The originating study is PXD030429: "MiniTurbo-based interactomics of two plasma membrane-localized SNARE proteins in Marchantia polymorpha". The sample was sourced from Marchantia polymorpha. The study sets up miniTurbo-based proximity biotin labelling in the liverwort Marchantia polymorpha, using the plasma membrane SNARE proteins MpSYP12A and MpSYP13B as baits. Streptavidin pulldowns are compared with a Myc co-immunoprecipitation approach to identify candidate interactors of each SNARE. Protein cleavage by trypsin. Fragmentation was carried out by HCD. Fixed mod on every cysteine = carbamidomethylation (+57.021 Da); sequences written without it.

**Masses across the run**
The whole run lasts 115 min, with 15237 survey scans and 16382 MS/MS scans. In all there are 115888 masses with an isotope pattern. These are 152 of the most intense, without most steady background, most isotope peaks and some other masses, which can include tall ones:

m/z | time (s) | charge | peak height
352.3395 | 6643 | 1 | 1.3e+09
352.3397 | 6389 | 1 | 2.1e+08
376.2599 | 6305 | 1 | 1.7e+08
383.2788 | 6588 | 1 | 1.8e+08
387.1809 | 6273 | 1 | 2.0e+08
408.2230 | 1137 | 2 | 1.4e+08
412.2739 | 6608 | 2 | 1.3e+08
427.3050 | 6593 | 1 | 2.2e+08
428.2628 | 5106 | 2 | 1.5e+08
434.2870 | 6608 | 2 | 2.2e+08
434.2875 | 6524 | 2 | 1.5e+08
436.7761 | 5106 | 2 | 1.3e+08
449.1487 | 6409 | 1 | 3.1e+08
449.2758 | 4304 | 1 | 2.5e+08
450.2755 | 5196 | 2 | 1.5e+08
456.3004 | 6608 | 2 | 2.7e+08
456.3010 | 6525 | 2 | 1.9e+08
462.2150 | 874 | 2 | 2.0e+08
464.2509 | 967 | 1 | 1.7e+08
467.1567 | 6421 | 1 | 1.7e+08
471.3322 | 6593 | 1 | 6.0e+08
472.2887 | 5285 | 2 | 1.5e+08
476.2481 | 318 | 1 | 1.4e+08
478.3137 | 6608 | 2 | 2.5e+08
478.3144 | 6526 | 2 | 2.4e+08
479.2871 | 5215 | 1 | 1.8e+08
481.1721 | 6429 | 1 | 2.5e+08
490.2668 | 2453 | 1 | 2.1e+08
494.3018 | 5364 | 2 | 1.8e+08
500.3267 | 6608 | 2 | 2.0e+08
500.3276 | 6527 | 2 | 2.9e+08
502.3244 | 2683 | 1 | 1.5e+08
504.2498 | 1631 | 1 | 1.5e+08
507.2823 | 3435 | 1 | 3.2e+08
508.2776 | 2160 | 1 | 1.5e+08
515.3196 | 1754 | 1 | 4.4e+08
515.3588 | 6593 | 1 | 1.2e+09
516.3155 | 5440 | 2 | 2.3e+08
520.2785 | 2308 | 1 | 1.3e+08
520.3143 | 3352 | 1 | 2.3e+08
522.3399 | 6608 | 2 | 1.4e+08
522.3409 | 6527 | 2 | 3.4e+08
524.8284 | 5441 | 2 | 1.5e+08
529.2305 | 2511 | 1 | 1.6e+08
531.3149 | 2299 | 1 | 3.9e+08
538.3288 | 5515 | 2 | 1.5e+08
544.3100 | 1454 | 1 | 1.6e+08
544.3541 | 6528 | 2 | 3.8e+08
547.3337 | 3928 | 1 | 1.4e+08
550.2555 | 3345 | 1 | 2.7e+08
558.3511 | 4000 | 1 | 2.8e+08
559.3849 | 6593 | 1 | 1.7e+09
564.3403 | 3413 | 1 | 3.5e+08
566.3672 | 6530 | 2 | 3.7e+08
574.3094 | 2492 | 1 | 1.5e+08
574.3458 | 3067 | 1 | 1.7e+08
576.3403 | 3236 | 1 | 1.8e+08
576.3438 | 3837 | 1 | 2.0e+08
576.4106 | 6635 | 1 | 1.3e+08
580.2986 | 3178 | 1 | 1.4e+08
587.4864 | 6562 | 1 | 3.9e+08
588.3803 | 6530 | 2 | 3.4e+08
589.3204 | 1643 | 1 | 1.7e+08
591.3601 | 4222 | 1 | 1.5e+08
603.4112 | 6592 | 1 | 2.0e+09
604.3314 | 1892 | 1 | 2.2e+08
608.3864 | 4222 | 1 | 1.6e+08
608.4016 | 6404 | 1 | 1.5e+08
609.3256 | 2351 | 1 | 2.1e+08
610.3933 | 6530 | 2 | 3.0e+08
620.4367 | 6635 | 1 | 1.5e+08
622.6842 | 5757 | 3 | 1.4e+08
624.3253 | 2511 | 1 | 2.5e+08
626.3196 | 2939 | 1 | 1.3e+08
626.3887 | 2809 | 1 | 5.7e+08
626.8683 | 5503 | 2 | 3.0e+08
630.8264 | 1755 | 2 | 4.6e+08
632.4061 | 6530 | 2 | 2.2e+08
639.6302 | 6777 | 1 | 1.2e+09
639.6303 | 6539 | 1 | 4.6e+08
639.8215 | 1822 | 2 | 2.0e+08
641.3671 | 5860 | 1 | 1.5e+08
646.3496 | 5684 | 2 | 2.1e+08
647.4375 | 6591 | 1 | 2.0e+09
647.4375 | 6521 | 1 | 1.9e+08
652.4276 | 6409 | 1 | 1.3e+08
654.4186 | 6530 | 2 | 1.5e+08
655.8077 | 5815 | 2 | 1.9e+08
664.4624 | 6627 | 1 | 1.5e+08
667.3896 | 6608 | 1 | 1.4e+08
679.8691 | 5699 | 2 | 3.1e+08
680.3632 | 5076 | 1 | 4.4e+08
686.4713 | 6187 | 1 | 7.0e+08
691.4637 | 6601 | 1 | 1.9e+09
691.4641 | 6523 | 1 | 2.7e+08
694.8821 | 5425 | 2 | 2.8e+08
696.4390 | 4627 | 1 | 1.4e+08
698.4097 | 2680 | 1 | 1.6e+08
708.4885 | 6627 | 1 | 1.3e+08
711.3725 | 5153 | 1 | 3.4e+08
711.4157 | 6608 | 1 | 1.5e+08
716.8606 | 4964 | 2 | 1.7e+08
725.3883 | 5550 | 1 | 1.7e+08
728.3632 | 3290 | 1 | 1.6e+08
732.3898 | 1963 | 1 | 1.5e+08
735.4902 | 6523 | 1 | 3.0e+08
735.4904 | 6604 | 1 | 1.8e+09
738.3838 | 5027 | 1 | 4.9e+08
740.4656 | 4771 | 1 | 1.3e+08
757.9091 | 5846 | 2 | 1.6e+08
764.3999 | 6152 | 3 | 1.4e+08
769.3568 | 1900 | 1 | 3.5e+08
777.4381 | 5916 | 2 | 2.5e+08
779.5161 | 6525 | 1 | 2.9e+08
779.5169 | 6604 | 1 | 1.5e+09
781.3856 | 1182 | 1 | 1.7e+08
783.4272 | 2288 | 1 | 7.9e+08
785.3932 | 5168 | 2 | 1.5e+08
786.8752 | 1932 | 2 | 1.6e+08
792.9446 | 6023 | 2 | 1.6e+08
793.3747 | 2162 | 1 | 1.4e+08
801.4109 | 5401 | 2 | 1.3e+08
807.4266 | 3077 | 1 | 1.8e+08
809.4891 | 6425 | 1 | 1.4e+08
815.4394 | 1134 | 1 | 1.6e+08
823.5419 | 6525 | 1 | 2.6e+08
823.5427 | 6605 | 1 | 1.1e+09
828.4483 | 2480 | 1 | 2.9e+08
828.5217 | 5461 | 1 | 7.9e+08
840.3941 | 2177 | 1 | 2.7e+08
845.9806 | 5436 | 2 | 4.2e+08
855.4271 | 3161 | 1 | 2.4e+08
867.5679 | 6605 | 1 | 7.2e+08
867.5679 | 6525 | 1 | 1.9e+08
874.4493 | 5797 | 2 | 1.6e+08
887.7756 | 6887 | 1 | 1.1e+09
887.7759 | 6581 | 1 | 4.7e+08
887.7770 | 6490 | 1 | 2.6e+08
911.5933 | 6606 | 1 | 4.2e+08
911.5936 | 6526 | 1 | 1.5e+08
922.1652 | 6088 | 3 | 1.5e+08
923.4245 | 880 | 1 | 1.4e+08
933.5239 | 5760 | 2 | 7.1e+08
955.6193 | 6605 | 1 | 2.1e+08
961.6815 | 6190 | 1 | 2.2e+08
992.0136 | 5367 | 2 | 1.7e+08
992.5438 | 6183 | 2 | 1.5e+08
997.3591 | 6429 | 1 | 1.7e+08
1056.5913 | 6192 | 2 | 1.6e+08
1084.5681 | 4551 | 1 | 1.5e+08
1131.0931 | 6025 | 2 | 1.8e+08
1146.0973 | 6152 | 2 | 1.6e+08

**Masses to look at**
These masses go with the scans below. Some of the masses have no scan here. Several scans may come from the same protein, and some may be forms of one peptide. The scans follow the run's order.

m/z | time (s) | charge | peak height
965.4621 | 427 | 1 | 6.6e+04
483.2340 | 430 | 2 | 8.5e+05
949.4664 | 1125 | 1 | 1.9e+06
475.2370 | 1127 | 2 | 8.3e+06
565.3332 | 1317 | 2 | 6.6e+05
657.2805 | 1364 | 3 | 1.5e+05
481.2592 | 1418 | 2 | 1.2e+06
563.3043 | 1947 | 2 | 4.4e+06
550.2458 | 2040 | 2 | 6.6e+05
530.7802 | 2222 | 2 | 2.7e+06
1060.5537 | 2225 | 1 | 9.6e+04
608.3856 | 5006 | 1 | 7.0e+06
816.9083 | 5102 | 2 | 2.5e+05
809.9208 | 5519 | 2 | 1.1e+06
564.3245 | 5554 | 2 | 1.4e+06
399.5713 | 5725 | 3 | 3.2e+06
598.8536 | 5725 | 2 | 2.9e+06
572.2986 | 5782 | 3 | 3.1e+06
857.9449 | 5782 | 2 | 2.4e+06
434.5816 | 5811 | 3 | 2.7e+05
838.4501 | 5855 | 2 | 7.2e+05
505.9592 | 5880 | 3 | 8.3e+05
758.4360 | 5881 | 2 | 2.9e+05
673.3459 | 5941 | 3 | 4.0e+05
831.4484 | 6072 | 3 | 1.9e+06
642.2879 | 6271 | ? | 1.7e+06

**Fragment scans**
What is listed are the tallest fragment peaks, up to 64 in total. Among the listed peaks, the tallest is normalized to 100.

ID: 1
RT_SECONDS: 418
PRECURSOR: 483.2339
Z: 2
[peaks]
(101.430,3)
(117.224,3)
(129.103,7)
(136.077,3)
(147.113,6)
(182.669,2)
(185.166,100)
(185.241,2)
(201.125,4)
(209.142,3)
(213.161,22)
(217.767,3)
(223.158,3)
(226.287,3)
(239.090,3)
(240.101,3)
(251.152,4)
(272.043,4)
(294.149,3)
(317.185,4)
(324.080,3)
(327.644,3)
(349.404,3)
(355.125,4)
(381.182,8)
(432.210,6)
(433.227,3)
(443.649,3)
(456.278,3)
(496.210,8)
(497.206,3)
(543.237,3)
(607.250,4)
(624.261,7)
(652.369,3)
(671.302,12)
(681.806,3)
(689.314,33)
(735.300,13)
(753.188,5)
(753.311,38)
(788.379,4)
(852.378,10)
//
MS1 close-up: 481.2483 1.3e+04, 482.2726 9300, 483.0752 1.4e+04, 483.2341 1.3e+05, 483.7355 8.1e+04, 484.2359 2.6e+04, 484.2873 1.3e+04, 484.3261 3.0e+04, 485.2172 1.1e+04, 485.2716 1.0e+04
Assignment: LVEQDSM[+15.9949]K
ID confidence: 99%
Next best: -
Ion assignments: y1-H2O at 129.103, y1 at 147.113, a2 at 185.166, b2 at 213.161, y2 at 294.149, y3-CH4SO at 317.185, y3 at 381.182, y4-CH4SO at 432.210, y4 at 496.210, y5 at 624.261, y6-CH4SO at 689.314, y6-H2O at 735.300, y6 at 753.311, y7-CH4SO at 788.379, y7 at 852.378

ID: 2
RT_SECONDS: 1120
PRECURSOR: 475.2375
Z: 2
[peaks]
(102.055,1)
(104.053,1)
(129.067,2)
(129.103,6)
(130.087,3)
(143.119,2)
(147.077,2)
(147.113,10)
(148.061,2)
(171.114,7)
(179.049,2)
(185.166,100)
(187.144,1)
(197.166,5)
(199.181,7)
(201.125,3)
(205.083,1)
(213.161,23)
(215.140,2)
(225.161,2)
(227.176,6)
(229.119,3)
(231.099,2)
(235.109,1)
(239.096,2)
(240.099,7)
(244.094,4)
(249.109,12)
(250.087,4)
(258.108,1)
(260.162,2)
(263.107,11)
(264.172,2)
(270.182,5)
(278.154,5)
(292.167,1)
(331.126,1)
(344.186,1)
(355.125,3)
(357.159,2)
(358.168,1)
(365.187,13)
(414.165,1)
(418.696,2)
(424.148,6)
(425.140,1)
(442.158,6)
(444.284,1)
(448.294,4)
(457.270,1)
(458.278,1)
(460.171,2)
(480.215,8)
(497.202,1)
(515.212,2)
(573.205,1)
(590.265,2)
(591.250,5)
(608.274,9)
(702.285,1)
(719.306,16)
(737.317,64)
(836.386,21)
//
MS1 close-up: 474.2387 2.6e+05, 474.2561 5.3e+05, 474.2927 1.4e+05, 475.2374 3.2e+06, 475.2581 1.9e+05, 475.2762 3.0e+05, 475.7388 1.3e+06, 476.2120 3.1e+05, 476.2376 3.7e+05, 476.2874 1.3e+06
Compared with scan 1, the neutral mass is about 15.99 Da lighter. Shared peaks include that scan's b2 and y1. Moved by the same mass: scan 1's y2 to 278.154, y3 to 365.187, y4 to 480.215, y5 to 608.274, y6 to 737.317.
Assignment: LVEQDSMK
ID confidence: 99%
Next best: -
Ion assignments: Imm-E at 102.055, Imm-M at 104.053, y1-H2O at 129.103, y1-NH3 at 130.087, y1 at 147.113, a2 at 185.166, internal VE-CO at 201.125, b2 at 213.161, internal VE at 229.119, internal EQ-H2O at 240.099, internal QD at 244.094, internal EQ at 258.108, y2 at 278.154, internal QDS at 331.126, y3 at 365.187, y7 2+ at 418.696, internal EQDS at 460.171, y4 at 480.215, y5-H2O at 590.265, y5-NH3 at 591.250, y5 at 608.274, y6-H2O at 719.306, y6 at 737.317, y7 at 836.386

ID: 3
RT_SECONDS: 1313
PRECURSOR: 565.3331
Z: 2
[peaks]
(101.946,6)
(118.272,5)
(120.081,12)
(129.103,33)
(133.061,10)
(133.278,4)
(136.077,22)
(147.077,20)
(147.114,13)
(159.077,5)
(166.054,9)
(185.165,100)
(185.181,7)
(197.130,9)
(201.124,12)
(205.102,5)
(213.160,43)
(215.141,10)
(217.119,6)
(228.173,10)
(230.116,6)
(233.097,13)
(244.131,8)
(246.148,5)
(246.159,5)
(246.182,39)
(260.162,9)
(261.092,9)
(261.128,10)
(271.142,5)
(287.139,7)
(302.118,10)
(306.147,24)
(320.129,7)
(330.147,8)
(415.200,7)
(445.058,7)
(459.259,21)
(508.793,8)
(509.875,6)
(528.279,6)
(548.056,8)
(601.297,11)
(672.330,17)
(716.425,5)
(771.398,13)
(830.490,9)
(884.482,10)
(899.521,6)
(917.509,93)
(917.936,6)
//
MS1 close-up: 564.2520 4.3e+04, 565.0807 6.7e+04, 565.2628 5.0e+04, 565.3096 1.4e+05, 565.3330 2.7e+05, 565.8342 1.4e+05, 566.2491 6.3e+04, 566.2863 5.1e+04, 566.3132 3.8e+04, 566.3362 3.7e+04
Assignment: none found

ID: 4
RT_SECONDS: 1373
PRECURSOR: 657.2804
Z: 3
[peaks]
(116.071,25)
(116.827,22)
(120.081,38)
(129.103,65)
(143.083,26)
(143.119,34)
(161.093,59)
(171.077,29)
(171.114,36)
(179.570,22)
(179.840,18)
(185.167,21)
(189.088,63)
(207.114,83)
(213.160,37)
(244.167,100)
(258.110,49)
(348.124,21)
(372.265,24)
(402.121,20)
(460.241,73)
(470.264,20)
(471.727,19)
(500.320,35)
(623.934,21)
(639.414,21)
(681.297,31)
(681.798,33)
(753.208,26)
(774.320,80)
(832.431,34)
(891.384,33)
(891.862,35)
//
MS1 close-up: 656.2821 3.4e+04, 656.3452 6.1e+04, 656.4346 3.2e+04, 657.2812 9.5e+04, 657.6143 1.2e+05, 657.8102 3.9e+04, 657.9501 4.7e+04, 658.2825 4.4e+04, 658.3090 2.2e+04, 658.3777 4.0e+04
Assignment: TSSFGEGNDDESDEQKPK
ID confidence: 90%
Next best: -
Ion assignments: Imm-F at 120.081, y1-H2O at 129.103, a2 at 161.093, b2-H2O at 171.077, b2 at 189.088, y2 at 244.167, b3-H2O at 258.110, y3 at 372.265, y8-H2O 2+ at 471.727, y4 at 500.320, y12 2+ at 681.297, y12 2+ 13C at 681.798, y14 2+ at 774.320, y16 2+ at 891.384

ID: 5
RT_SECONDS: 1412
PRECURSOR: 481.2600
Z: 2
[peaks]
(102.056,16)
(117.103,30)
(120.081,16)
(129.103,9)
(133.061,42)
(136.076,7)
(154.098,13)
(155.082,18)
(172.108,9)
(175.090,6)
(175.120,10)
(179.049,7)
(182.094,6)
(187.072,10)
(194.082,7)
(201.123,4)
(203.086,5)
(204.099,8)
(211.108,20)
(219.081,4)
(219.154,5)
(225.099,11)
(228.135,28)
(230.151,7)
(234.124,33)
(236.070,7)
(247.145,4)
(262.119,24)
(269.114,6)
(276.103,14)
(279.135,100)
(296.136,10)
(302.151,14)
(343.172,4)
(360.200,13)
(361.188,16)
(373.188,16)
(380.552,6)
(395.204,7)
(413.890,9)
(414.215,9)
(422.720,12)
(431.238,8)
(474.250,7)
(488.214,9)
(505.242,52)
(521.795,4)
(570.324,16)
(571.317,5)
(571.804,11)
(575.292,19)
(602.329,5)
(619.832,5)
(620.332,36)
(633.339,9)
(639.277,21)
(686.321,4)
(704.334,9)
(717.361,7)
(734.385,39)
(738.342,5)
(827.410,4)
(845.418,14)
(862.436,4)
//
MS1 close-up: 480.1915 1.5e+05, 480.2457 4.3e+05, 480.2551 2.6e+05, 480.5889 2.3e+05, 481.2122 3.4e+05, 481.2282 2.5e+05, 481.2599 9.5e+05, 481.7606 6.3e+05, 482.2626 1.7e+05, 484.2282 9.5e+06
Assignment: VQTKPGFAN
ID confidence: 99%
Next best: -
Ion assignments: Imm-F at 120.081, y1 at 133.061, y2-NH3 at 187.072, y2 at 204.099, b2-NH3 at 211.108, b2 at 228.135, internal PGF at 302.151, internal PGFA at 373.188, y8-H2O 2+ at 422.720, y5-NH3 at 488.214, y5 at 505.242, y6 at 633.339, y7-NH3 at 717.361, y7 at 734.385, y8-NH3 at 845.418

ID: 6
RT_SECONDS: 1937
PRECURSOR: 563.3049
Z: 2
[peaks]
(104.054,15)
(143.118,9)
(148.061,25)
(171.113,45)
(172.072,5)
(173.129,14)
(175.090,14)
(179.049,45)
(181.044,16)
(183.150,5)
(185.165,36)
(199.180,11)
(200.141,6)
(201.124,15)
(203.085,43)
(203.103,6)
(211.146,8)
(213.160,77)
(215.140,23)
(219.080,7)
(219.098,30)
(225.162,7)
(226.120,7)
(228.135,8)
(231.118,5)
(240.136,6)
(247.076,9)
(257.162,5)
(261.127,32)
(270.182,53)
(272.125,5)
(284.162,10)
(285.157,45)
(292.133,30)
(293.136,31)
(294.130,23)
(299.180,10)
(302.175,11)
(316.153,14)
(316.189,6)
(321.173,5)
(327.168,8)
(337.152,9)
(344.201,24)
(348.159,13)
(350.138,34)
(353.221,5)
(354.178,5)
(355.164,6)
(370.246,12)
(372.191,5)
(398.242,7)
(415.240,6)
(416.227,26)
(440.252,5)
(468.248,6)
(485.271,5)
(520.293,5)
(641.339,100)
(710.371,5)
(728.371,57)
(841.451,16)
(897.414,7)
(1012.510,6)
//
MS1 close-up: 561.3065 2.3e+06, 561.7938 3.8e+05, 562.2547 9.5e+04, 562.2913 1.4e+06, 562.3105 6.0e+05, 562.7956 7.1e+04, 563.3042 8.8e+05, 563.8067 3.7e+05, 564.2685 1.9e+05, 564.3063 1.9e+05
Assignment: LGNLSPQPGSR
ID confidence: 99%
Next best: -
Ion assignments: a2 at 143.118, b2 at 171.113, a3 at 257.162, b3 at 285.157, y6 2+ at 321.173, a4 at 370.246, internal GNLS at 372.191, b4 at 398.242, y4 at 416.227, b5-NH3 at 468.248, b5 at 485.271, y6 at 641.339, y7 at 728.371, y8 at 841.451

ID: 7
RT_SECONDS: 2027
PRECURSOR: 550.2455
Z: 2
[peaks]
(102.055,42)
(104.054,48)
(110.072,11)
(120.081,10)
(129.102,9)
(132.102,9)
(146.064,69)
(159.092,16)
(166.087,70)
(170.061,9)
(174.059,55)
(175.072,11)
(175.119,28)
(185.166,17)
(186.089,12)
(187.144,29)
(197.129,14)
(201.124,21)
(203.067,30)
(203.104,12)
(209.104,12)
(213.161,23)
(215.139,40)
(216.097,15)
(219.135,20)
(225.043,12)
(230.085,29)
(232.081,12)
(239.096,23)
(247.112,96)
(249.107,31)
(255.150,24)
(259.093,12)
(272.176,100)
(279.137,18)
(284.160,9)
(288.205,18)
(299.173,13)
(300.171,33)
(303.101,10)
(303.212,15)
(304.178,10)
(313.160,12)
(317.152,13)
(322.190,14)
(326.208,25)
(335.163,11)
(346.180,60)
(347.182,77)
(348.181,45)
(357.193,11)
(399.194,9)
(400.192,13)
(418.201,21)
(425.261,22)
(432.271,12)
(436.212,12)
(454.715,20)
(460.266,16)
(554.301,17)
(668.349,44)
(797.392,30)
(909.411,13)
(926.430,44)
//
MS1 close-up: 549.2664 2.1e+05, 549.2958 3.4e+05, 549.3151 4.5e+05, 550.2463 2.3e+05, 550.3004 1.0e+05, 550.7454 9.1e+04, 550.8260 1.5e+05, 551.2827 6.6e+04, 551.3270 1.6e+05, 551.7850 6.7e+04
Assignment: [+42.0106]-MEENEHLR
ID confidence: 99%
Next best: -
Ion assignments: Imm-E at 102.055, Imm-M at 104.054, Imm-H at 110.072, a1 at 146.064, b1 at 174.059, y1 at 175.119, y2 at 288.205, b2 at 303.101, y6 2+ at 399.194, y3 at 425.261, y7-H2O 2+ at 454.715, y4 at 554.301, y5 at 668.349, y6 at 797.392, y7-NH3 at 909.411, y7 at 926.430

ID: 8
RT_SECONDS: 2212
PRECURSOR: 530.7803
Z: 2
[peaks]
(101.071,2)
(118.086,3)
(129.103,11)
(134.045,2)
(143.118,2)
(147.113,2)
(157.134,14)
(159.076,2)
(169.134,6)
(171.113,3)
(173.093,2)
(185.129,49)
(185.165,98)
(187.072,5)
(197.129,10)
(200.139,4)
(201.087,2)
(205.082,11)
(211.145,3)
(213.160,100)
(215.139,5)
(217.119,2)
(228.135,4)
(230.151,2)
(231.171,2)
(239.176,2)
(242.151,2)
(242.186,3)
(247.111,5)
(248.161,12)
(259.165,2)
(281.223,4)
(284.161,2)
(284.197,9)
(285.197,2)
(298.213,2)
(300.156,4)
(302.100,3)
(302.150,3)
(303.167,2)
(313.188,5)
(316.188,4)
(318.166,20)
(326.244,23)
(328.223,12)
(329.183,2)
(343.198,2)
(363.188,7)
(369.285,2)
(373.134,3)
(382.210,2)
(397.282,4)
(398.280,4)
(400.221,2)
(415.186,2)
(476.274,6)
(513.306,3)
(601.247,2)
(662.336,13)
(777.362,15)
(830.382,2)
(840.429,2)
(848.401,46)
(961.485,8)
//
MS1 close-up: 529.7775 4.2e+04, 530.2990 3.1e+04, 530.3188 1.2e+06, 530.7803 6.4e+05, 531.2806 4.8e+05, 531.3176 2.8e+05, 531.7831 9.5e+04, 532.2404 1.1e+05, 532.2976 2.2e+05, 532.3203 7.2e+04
Assignment: VLADGELDTK
ID confidence: 99%
Next best: -
Ion assignments: y1-H2O at 129.103, y1 at 147.113, internal LA-CO at 157.134, internal AD-CO at 159.076, internal LA at 185.129, a2 at 185.165, internal AD at 187.072, b2 at 213.160, y2-H2O at 230.151, y2 at 248.161, b3 at 284.197, internal LAD at 300.156, internal DGE at 302.100, y3 at 363.188, internal ADGE at 373.134, internal DGEL at 415.186, y4 at 476.274, y6 at 662.336, y7 at 777.362, y8 at 848.401, y9 at 961.485

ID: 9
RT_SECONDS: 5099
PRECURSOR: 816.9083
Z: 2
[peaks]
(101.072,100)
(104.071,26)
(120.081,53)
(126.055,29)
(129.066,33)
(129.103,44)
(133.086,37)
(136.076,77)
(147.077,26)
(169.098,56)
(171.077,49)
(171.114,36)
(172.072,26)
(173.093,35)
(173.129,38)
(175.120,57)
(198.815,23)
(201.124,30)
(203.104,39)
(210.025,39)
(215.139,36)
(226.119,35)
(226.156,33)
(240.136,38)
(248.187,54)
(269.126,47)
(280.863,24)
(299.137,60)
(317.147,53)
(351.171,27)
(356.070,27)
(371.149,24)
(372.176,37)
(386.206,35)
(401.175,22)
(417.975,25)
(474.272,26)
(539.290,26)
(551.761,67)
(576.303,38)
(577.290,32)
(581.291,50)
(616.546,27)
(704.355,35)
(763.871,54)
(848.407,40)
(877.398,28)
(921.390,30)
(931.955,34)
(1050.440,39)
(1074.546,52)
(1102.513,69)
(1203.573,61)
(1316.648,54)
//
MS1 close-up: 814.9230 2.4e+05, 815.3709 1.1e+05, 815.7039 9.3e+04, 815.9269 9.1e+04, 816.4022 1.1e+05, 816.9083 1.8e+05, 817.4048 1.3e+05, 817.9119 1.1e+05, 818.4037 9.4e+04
Assignment: STQLEEQLQTAEQK
ID confidence: 90%
Next best: -
Ion assignments: Imm-Q at 101.072, y1-H2O at 129.103, b2-H2O at 171.077, b3-H2O at 299.137, b3 at 317.147, y3-H2O at 386.206, y5 at 576.303, y6 at 704.355, y9 at 1074.546, y10 at 1203.573, y11 at 1316.648

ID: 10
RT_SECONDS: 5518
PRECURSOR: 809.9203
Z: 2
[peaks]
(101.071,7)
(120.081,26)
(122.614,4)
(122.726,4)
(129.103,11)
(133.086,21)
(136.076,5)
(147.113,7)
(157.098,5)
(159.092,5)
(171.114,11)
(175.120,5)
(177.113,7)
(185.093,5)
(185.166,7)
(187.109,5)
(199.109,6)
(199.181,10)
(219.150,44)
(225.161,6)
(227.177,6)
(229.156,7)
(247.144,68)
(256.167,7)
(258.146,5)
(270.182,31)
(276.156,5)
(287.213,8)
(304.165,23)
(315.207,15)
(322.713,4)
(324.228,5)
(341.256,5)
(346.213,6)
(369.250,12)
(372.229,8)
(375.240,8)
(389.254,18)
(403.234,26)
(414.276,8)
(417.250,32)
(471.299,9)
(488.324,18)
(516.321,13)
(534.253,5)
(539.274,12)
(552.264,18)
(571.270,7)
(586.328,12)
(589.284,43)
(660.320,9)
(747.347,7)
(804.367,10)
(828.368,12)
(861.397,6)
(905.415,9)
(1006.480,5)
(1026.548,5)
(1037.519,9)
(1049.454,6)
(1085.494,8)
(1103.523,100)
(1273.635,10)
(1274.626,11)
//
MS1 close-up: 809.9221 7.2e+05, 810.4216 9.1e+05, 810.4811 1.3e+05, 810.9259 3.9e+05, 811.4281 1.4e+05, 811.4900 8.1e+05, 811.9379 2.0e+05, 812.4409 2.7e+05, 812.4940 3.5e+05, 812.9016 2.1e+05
Assignment: VFVGLPTTGSAPTDEK
ID confidence: 99%
Next best: -
Ion assignments: Imm-F at 120.081, y1-H2O at 129.103, y1 at 147.113, internal VG at 157.098, internal GL at 171.114, internal PT at 199.109, a2 at 219.150, b2 at 247.144, y2-H2O at 258.146, internal VGL at 270.182, y2 at 276.156, internal FVG at 304.165, b3 at 346.213, a4 at 375.240, b4 at 403.234, internal FVGL at 417.250, a5 at 488.324, b5 at 516.321, y11 2+ at 552.264, y5-H2O at 571.270, y5 at 589.284, y6 at 660.320, y7 at 747.347, y8 at 804.367, y9 at 905.415, y10 at 1006.480, y11 at 1103.523, y13 at 1273.635

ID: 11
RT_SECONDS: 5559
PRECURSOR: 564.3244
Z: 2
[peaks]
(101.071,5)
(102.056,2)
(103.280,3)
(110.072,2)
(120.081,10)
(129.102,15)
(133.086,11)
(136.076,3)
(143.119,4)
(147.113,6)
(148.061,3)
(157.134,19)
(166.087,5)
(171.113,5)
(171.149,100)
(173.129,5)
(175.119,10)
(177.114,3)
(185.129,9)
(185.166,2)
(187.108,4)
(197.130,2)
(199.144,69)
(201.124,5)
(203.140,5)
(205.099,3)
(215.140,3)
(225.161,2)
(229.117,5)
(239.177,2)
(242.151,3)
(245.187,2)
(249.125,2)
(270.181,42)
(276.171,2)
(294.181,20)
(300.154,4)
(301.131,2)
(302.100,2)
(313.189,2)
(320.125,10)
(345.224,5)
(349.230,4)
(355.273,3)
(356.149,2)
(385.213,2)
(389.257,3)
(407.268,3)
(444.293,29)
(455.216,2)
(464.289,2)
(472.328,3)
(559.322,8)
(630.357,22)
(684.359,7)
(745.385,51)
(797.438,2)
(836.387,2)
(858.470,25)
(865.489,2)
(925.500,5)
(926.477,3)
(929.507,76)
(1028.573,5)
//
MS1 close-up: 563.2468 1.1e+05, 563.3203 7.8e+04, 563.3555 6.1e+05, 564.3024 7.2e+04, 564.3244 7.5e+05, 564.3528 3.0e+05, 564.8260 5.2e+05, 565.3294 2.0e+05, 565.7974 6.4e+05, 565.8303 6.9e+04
Assignment: VVAIDADVGLR
ID confidence: 99%
Next best: -
Ion assignments: internal VA-CO at 143.119, internal AI-CO at 157.134, internal VA at 171.113, a2 at 171.149, y1 at 175.119, internal AI at 185.129, b2 at 199.144, internal ID-CO at 201.124, internal ID at 229.117, b3 at 270.181, internal AID at 300.154, internal DAD at 302.100, y3 at 345.224, y4 at 444.293, y5 at 559.322, y6 at 630.357, b7 at 684.359, y7 at 745.385, y8 at 858.470, y9 at 929.507, y10 at 1028.573

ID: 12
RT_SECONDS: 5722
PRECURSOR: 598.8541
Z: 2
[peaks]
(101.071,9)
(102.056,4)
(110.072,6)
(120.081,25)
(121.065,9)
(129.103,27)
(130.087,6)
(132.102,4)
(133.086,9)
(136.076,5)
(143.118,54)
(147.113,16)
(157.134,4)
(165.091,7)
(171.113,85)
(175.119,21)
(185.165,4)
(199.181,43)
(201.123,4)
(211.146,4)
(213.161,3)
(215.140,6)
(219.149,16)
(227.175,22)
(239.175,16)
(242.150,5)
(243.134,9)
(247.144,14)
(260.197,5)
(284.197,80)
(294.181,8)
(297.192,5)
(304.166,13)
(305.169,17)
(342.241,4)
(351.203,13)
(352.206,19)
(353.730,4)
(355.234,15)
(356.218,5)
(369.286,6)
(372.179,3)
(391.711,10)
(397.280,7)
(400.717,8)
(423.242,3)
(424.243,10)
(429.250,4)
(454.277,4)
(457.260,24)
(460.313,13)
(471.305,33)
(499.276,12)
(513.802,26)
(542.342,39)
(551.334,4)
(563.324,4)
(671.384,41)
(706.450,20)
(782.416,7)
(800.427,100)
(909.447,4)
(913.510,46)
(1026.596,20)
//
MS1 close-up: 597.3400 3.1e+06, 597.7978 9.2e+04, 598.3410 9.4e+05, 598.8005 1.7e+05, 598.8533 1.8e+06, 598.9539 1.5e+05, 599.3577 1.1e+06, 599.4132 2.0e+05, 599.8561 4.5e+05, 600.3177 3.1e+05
Assignment: AVLIEEAPAKR
ID confidence: 99%
Next best: -
Ion assignments: Imm-E at 102.056, a2 at 143.118, b2 at 171.113, y1 at 175.119, internal VL-CO at 185.165, internal LI-CO at 199.181, internal VL at 213.161, internal IE-CO at 215.140, internal LI at 227.175, internal IE at 243.134, b3 at 284.197, internal PAK at 297.192, internal LIE at 356.218, a4 at 369.286, internal IEE at 372.179, y7-H2O 2+ at 391.711, b4 at 397.280, y7 2+ at 400.717, y4-NH3 at 454.277, y8 2+ at 457.260, y4 at 471.305, y9 2+ at 513.802, y5 at 542.342, y6 at 671.384, y7-H2O at 782.416, y7 at 800.427, y8 at 913.510, y9 at 1026.596

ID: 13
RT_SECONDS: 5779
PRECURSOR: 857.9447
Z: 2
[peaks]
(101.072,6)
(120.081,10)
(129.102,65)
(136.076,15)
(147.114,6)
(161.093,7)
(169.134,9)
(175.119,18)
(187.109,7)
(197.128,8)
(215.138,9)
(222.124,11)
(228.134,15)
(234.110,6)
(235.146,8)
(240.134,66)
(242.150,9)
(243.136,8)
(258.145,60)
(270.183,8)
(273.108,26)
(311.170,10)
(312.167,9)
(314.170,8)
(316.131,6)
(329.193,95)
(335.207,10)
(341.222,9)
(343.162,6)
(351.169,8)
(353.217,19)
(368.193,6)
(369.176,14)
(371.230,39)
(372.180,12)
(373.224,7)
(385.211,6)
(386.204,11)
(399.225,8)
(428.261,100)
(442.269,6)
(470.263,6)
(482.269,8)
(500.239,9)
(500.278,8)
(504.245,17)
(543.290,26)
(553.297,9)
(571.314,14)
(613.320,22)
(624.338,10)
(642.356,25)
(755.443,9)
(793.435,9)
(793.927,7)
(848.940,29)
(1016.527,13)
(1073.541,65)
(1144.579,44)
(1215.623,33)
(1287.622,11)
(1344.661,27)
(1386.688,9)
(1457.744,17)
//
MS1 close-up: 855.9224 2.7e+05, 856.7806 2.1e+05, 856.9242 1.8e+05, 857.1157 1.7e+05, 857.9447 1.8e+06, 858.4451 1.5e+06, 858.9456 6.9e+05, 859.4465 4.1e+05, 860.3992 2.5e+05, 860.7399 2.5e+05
Assignment: EKLEAAGCTLVDVPGR
ID confidence: 99%
Next best: -
Ion assignments: internal VP-CO at 169.134, y1 at 175.119, internal VP at 197.128, internal TL at 215.138, b2-H2O at 240.134, internal LE at 243.136, b2 at 258.145, y3-NH3 at 312.167, internal LEA at 314.170, y3 at 329.193, b3-H2O at 353.217, internal DVPG at 369.176, b3 at 371.230, internal LEAA at 385.211, y4 at 428.261, internal KLEA at 442.269, b4-H2O at 482.269, b4 at 500.278, y5 at 543.290, b5-H2O at 553.297, b5 at 571.314, b6-H2O at 624.338, b6 at 642.356, y7 at 755.443, y15 2+ at 793.435, precursor-H2O 2+ at 848.940, y9 at 1016.527, b10 at 1073.541, y11 at 1144.579, y12 at 1215.623, b12 at 1287.622, y13 at 1344.661, b13 at 1386.688, y14 at 1457.744

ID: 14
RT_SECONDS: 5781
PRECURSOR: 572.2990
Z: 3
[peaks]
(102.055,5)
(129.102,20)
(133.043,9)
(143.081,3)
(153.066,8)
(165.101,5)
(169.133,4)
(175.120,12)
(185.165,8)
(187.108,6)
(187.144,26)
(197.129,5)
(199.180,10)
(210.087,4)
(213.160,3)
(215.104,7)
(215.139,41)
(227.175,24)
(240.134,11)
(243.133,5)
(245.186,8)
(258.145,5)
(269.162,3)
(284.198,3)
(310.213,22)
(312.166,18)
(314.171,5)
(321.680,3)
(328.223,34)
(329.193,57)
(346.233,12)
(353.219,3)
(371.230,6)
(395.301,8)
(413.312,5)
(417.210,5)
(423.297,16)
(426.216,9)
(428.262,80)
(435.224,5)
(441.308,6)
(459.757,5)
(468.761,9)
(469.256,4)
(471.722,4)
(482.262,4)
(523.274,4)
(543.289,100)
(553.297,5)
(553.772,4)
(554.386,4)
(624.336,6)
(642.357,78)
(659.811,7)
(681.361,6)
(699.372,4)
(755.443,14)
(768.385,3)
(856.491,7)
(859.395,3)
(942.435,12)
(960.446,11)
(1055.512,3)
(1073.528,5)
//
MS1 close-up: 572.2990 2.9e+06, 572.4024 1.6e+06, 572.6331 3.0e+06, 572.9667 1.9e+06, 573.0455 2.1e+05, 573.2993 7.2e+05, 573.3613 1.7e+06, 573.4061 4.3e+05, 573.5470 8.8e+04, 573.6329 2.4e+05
The same neutral mass as scan 13, in a different charge state and at about the same time. The peaks in common include scan 13's b2, b3, b10, y1, y3, y4, y5 and y7.
Assignment: EKLEAAGCTLVDVPGR
ID confidence: 99%
Next best: -
Ion assignments: a1 at 102.055, Imm-C(cam) at 133.043, internal AA at 143.081, y3 2+ at 165.101, internal VP-CO at 169.133, y1 at 175.120, internal LV-CO at 185.165, internal VD-CO at 187.108, internal TL-CO at 187.144, internal VP at 197.129, internal LV at 213.160, internal VD at 215.104, internal TL at 215.139, b2-H2O at 240.134, internal LE at 243.133, b2 at 258.145, y3-NH3 at 312.166, internal LEA at 314.171, b6 2+ at 321.680, y3 at 329.193, b3-H2O at 353.219, b3 at 371.230, y4 at 428.262, b9-H2O 2+ at 471.722, b4-H2O at 482.262, y5 at 543.289, b5-H2O at 553.297, b6-H2O at 624.336, b7-H2O at 681.361, b7 at 699.372, y7 at 755.443, y8 at 856.491, b8 at 859.395, b9-H2O at 942.435, b9 at 960.446, b10-H2O at 1055.512, b10 at 1073.528

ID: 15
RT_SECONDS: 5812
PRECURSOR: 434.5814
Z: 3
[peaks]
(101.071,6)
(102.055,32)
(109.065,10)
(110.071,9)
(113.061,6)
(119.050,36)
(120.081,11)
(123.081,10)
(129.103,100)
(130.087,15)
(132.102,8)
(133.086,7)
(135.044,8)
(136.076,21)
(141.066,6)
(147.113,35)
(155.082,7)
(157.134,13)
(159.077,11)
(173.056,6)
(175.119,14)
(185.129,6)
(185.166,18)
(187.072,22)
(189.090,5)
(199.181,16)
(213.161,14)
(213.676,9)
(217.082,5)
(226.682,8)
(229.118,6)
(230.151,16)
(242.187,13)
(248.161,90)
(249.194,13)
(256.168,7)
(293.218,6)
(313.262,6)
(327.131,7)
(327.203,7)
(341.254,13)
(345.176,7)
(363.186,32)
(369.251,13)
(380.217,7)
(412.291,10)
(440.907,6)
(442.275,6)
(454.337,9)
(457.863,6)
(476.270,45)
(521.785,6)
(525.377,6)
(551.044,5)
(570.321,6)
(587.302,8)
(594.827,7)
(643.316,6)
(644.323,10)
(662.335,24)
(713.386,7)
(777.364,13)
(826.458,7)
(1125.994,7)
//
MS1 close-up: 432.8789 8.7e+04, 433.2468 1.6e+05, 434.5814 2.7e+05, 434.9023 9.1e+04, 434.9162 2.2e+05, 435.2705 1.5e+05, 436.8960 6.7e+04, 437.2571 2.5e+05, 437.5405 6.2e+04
Relative to scan 8, this peptide measures about 241.18 Da heavier. Shared peaks include scan 8's y1, y2, y3, y4, y6 and y7. Shifted by that mass: scan 8's b2 to 454.337 (b4 here), b3 to 525.377 (b5 here).
Assignment: LKVLADGELDTK
ID confidence: 99%
Next best: -
Ion assignments: Imm-E at 102.055, y1-H2O at 129.103, y1-NH3 at 130.087, y1 at 147.113, y2-H2O at 230.151, b2 at 242.187, y2 at 248.161, a3 at 313.262, b3 at 341.254, y3-H2O at 345.176, y3 at 363.186, internal KVLA at 412.291, b4 at 454.337, y4 at 476.270, b5 at 525.377, y5-H2O at 587.302, y11 2+ at 594.827, y6-H2O at 644.323, y6 at 662.335, y7 at 777.364, b8 at 826.458

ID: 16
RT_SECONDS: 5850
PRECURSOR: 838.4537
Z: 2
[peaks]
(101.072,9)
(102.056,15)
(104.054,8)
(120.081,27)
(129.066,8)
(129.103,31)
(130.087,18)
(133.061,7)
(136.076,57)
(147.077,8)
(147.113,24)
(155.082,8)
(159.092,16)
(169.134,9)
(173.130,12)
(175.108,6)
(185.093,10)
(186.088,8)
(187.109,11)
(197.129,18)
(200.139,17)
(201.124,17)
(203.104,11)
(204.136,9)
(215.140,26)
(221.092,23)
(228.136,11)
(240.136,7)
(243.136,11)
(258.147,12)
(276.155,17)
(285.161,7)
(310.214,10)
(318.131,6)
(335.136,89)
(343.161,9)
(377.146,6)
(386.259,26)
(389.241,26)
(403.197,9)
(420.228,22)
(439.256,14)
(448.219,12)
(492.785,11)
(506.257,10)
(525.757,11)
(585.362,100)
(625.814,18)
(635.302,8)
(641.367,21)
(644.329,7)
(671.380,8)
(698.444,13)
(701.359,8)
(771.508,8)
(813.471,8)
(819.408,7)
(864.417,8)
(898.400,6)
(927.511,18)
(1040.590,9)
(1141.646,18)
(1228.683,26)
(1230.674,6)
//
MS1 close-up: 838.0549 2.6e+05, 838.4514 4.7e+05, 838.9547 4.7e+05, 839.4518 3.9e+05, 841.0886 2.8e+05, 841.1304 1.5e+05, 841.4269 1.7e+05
Assignment: YGNLSTLNDIPVLEK
ID confidence: 90%
Next best: -
Ion assignments: Imm-E at 102.056, y1-H2O at 129.103, y1-NH3 at 130.087, Imm-Y at 136.076, y1 at 147.113, internal PV-CO at 169.134, internal LS-CO at 173.130, internal PV at 197.129, internal NL-CO at 200.139, internal LS at 201.124, internal TL at 215.140, b2 at 221.092, internal NL at 228.136, internal LE at 243.136, y2-H2O at 258.147, y2 at 276.155, internal IPV at 310.214, b3 at 335.136, internal LND at 343.161, y3 at 389.241, internal PVLE at 439.256, b4 at 448.219, y5 at 585.362, y12 2+ at 671.380, y6 at 698.444, y7 at 813.471, y8 at 927.511, y9 at 1040.590, y10 at 1141.646, y11 at 1228.683

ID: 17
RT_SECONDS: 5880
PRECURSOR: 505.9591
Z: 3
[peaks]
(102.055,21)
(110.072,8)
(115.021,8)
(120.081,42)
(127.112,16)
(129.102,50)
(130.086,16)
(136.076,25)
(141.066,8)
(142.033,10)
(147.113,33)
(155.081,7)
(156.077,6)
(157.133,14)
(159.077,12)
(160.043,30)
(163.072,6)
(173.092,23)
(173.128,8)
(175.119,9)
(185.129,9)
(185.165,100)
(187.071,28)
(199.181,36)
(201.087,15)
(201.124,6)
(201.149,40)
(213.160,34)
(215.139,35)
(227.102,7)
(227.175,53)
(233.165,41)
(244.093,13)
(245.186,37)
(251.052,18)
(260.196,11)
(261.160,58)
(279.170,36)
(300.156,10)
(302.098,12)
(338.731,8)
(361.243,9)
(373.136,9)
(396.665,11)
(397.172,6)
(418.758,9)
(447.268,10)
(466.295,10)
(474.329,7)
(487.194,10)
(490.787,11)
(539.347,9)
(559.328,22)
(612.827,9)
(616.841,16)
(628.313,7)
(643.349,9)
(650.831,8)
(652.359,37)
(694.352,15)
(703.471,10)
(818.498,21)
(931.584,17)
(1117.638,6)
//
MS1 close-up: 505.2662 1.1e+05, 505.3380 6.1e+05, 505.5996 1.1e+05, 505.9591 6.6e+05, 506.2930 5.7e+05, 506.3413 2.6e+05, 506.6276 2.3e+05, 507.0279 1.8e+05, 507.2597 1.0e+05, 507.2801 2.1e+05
Relative to scan 8, this peptide measures about 455.31 Da heavier. Shared peaks include scan 8's b2 and y1. Moved by the same mass: scan 8's y2 to 703.471 (y6 here), y3 to 818.498 (y7 here), y4 to 931.584 (y8 here), y6 to 1117.638 (y10 here).
Assignment: VLADGELDTKLTIK
ID confidence: 99%
Next best: -
Ion assignments: Imm-E at 102.055, y1-H2O at 129.102, y1-NH3 at 130.086, y1 at 147.113, a2 at 185.165, b2 at 213.160, internal ADG at 244.093, y2 at 260.196, internal LAD at 300.156, internal DGE at 302.098, y3 at 361.243, internal ADGE at 373.136, y8 2+ at 466.295, y4 at 474.329, y10 2+ at 559.328, y11 2+ at 616.841, y12-H2O 2+ at 643.349, y12 2+ at 652.359, y6 at 703.471, y7 at 818.498, y8 at 931.584, y10 at 1117.638

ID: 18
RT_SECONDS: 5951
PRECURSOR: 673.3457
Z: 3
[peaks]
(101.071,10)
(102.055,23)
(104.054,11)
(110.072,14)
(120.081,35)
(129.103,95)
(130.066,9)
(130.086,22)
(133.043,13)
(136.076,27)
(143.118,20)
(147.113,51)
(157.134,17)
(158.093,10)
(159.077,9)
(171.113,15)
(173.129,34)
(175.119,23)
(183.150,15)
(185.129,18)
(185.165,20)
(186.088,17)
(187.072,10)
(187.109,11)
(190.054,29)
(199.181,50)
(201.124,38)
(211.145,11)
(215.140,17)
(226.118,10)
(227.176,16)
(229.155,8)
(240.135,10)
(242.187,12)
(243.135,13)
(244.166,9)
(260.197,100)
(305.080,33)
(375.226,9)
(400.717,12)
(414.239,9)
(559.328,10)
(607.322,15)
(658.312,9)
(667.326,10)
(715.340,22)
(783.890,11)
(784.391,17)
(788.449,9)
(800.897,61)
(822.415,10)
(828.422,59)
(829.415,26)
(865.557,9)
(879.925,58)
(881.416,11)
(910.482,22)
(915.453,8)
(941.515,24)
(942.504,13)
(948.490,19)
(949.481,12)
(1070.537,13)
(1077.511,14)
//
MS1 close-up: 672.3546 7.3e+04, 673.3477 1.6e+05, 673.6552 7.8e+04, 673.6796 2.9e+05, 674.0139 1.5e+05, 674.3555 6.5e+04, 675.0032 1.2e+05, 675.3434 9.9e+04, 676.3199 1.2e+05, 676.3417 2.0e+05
Assignment: DADRVTGLLECDGIKDIK
ID confidence: 99%
Next best: -
Ion assignments: Imm-E at 102.055, y1-H2O at 129.103, y1-NH3 at 130.086, Imm-C(cam) at 133.043, y1 at 147.113, a2 at 159.077, b2 at 187.072, y2-H2O at 242.187, y2 at 260.197, y3 at 375.226, internal DGIK at 414.239, b6 at 658.312, b7 at 715.340, y7 at 788.449, b15 2+ at 822.415, b8 at 828.422, b16 2+ at 879.925, b9 at 941.515, y8 at 948.490, b10 at 1070.537, y9 at 1077.511

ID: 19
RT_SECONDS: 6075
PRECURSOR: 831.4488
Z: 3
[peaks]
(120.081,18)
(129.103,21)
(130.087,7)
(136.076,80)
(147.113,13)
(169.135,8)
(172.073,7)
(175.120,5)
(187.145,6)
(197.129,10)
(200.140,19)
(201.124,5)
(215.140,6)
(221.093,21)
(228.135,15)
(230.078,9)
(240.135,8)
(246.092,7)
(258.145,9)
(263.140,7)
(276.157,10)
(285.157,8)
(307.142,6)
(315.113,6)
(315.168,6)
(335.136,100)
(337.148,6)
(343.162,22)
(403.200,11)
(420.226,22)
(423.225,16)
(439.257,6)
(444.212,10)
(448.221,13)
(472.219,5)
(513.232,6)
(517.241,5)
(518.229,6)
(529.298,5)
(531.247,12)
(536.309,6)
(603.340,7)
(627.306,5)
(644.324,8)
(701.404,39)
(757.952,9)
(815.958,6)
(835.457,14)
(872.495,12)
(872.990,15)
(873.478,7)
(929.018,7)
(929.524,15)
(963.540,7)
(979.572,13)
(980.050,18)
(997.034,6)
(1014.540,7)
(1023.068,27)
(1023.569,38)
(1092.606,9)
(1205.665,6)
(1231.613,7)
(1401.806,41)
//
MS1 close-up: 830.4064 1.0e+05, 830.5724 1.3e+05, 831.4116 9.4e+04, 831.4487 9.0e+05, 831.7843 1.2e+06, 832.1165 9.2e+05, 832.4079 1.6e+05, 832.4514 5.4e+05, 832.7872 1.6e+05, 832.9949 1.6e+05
Relative to scan 16, this peptide measures about 816.43 Da heavier. The peaks in common include that scan's b2, b3, b4, y1 and y2. Moved by the same mass: that scan's y3 to 1205.665 (y10 here), y5 to 1401.806 (y12 here).
Assignment: YGNLSTLNDIPVLEKGEIIFEK
ID confidence: 99%
Next best: -
Ion assignments: Imm-F at 120.081, y1-H2O at 129.103, y1-NH3 at 130.087, Imm-Y at 136.076, y1 at 147.113, internal PV-CO at 169.135, internal GN at 172.073, internal TL-CO at 187.145, internal PV at 197.129, internal NL-CO at 200.140, internal LS at 201.124, internal TL at 215.140, b2 at 221.093, internal NL at 228.135, internal ND at 230.078, y2-H2O at 258.145, y2 at 276.157, internal GNL at 285.157, a3 at 307.142, internal NLS at 315.168, b3 at 335.136, internal LND at 343.162, a4 at 420.226, y3 at 423.225, internal PVLE at 439.257, internal TLND at 444.212, b4 at 448.221, b5-H2O at 517.241, b5-NH3 at 518.229, y4 at 536.309, y10 2+ at 603.340, y12 2+ at 701.404, y13 2+ at 757.952, y7 at 835.457, y15 2+ at 872.495, y15 2+ 13C at 872.990, y16 2+ at 929.018, y16 2+ 13C at 929.524, y8 at 963.540, y18-NH3 2+ at 1014.540, y18 2+ at 1023.068, y18 2+ 13C at 1023.569, y9 at 1092.606, y10 at 1205.665, y12 at 1401.806

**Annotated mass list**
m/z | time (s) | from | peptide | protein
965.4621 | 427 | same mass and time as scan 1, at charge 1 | LVEQDSM[+15.9949]K | CobQ/CobB/MinD/ParA nucleotide binding domain-containing protein (A0A176W2N6)
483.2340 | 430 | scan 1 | LVEQDSM[+15.9949]K | CobQ/CobB/MinD/ParA nucleotide binding domain-containing protein (A0A176W2N6)
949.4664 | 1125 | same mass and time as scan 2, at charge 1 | LVEQDSMK | CobQ/CobB/MinD/ParA nucleotide binding domain-containing protein (A0A176W2N6)
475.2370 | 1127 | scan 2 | LVEQDSMK | CobQ/CobB/MinD/ParA nucleotide binding domain-containing protein (A0A176W2N6)
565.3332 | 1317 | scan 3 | no label | -
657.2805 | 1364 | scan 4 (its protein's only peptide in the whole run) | TSSFGEGNDDESDEQKPK | Uncharacterized protein (A0A176VPV7) (rests on one peptide)
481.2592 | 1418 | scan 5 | VQTKPGFAN | Uncharacterized protein (A0A176W8F7)
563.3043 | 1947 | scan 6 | LGNLSPQPGSR | Large ribosomal subunit protein uL15/eL18 domain-containing protein (A0A176WPF5)
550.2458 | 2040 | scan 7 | [+42.0106]-MEENEHLR | AIR9-like A9 domain-containing protein (A0A176WSX8)
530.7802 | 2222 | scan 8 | VLADGELDTK | Large ribosomal subunit protein uL15/eL18 domain-containing protein (A0A176WPF5)
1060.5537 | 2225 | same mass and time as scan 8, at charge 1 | VLADGELDTK | Large ribosomal subunit protein uL15/eL18 domain-containing protein (A0A176WPF5)
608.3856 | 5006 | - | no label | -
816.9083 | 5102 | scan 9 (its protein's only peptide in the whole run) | STQLEEQLQTAEQK | Uncharacterized protein (A0A176VM78) (rests on one peptide)
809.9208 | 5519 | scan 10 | VFVGLPTTGSAPTDEK | Uncharacterized protein (A0A176W8F7)
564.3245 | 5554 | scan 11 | VVAIDADVGLR | CobQ/CobB/MinD/ParA nucleotide binding domain-containing protein (A0A176W2N6)
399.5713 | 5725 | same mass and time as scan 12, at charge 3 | AVLIEEAPAKR | CobQ/CobB/MinD/ParA nucleotide binding domain-containing protein (A0A176W2N6)
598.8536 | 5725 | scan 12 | AVLIEEAPAKR | CobQ/CobB/MinD/ParA nucleotide binding domain-containing protein (A0A176W2N6)
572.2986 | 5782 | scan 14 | EKLEAAGCTLVDVPGR | Large ribosomal subunit protein uL15/eL18 domain-containing protein (A0A176WPF5)
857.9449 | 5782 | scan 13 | EKLEAAGCTLVDVPGR | Large ribosomal subunit protein uL15/eL18 domain-containing protein (A0A176WPF5)
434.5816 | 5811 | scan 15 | LKVLADGELDTK | Large ribosomal subunit protein uL15/eL18 domain-containing protein (A0A176WPF5)
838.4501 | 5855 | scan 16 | YGNLSTLNDIPVLEK | 50S ribosomal protein L31 (A0A176WNA1)
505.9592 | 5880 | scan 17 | VLADGELDTKLTIK | Large ribosomal subunit protein uL15/eL18 domain-containing protein (A0A176WPF5)
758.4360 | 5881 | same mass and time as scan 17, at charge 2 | VLADGELDTKLTIK | Large ribosomal subunit protein uL15/eL18 domain-containing protein (A0A176WPF5)
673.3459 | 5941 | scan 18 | DADRVTGLLECDGIKDIK | CobQ/CobB/MinD/ParA nucleotide binding domain-containing protein (A0A176W2N6)
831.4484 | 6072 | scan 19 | YGNLSTLNDIPVLEKGEIIFEK | 50S ribosomal protein L31 (A0A176WNA1)
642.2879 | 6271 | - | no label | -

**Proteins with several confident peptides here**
- Scans 1, 2, 11, 12 and 18: 4 peptides of CobQ/CobB/MinD/ParA nucleotide binding domain-containing protein (AXG93_4363s1030, A0A176W2N6). These scans cover residues 192-202, 315-332 and 402-420 of its 428 residues.
- Scans 5 and 10: 2 peptides of Uncharacterized protein (AXG93_4831s1300, A0A176W8F7). These scans cover residues 219-227 and 368-383 of its 387 residues.
- Scans 6, 8, 13, 14, 15 and 17: 5 peptides of Large ribosomal subunit protein uL15/eL18 domain-containing protein (AXG93_1864s1060, A0A176WPF5). These scans cover residues 82-92, 198-213 and 223-238 of its 268 residues.
- Scans 16 and 19: 2 peptides of 50S ribosomal protein L31 (AXG93_167s1390, A0A176WNA1). These scans cover residues 105-126 of its 137 residues.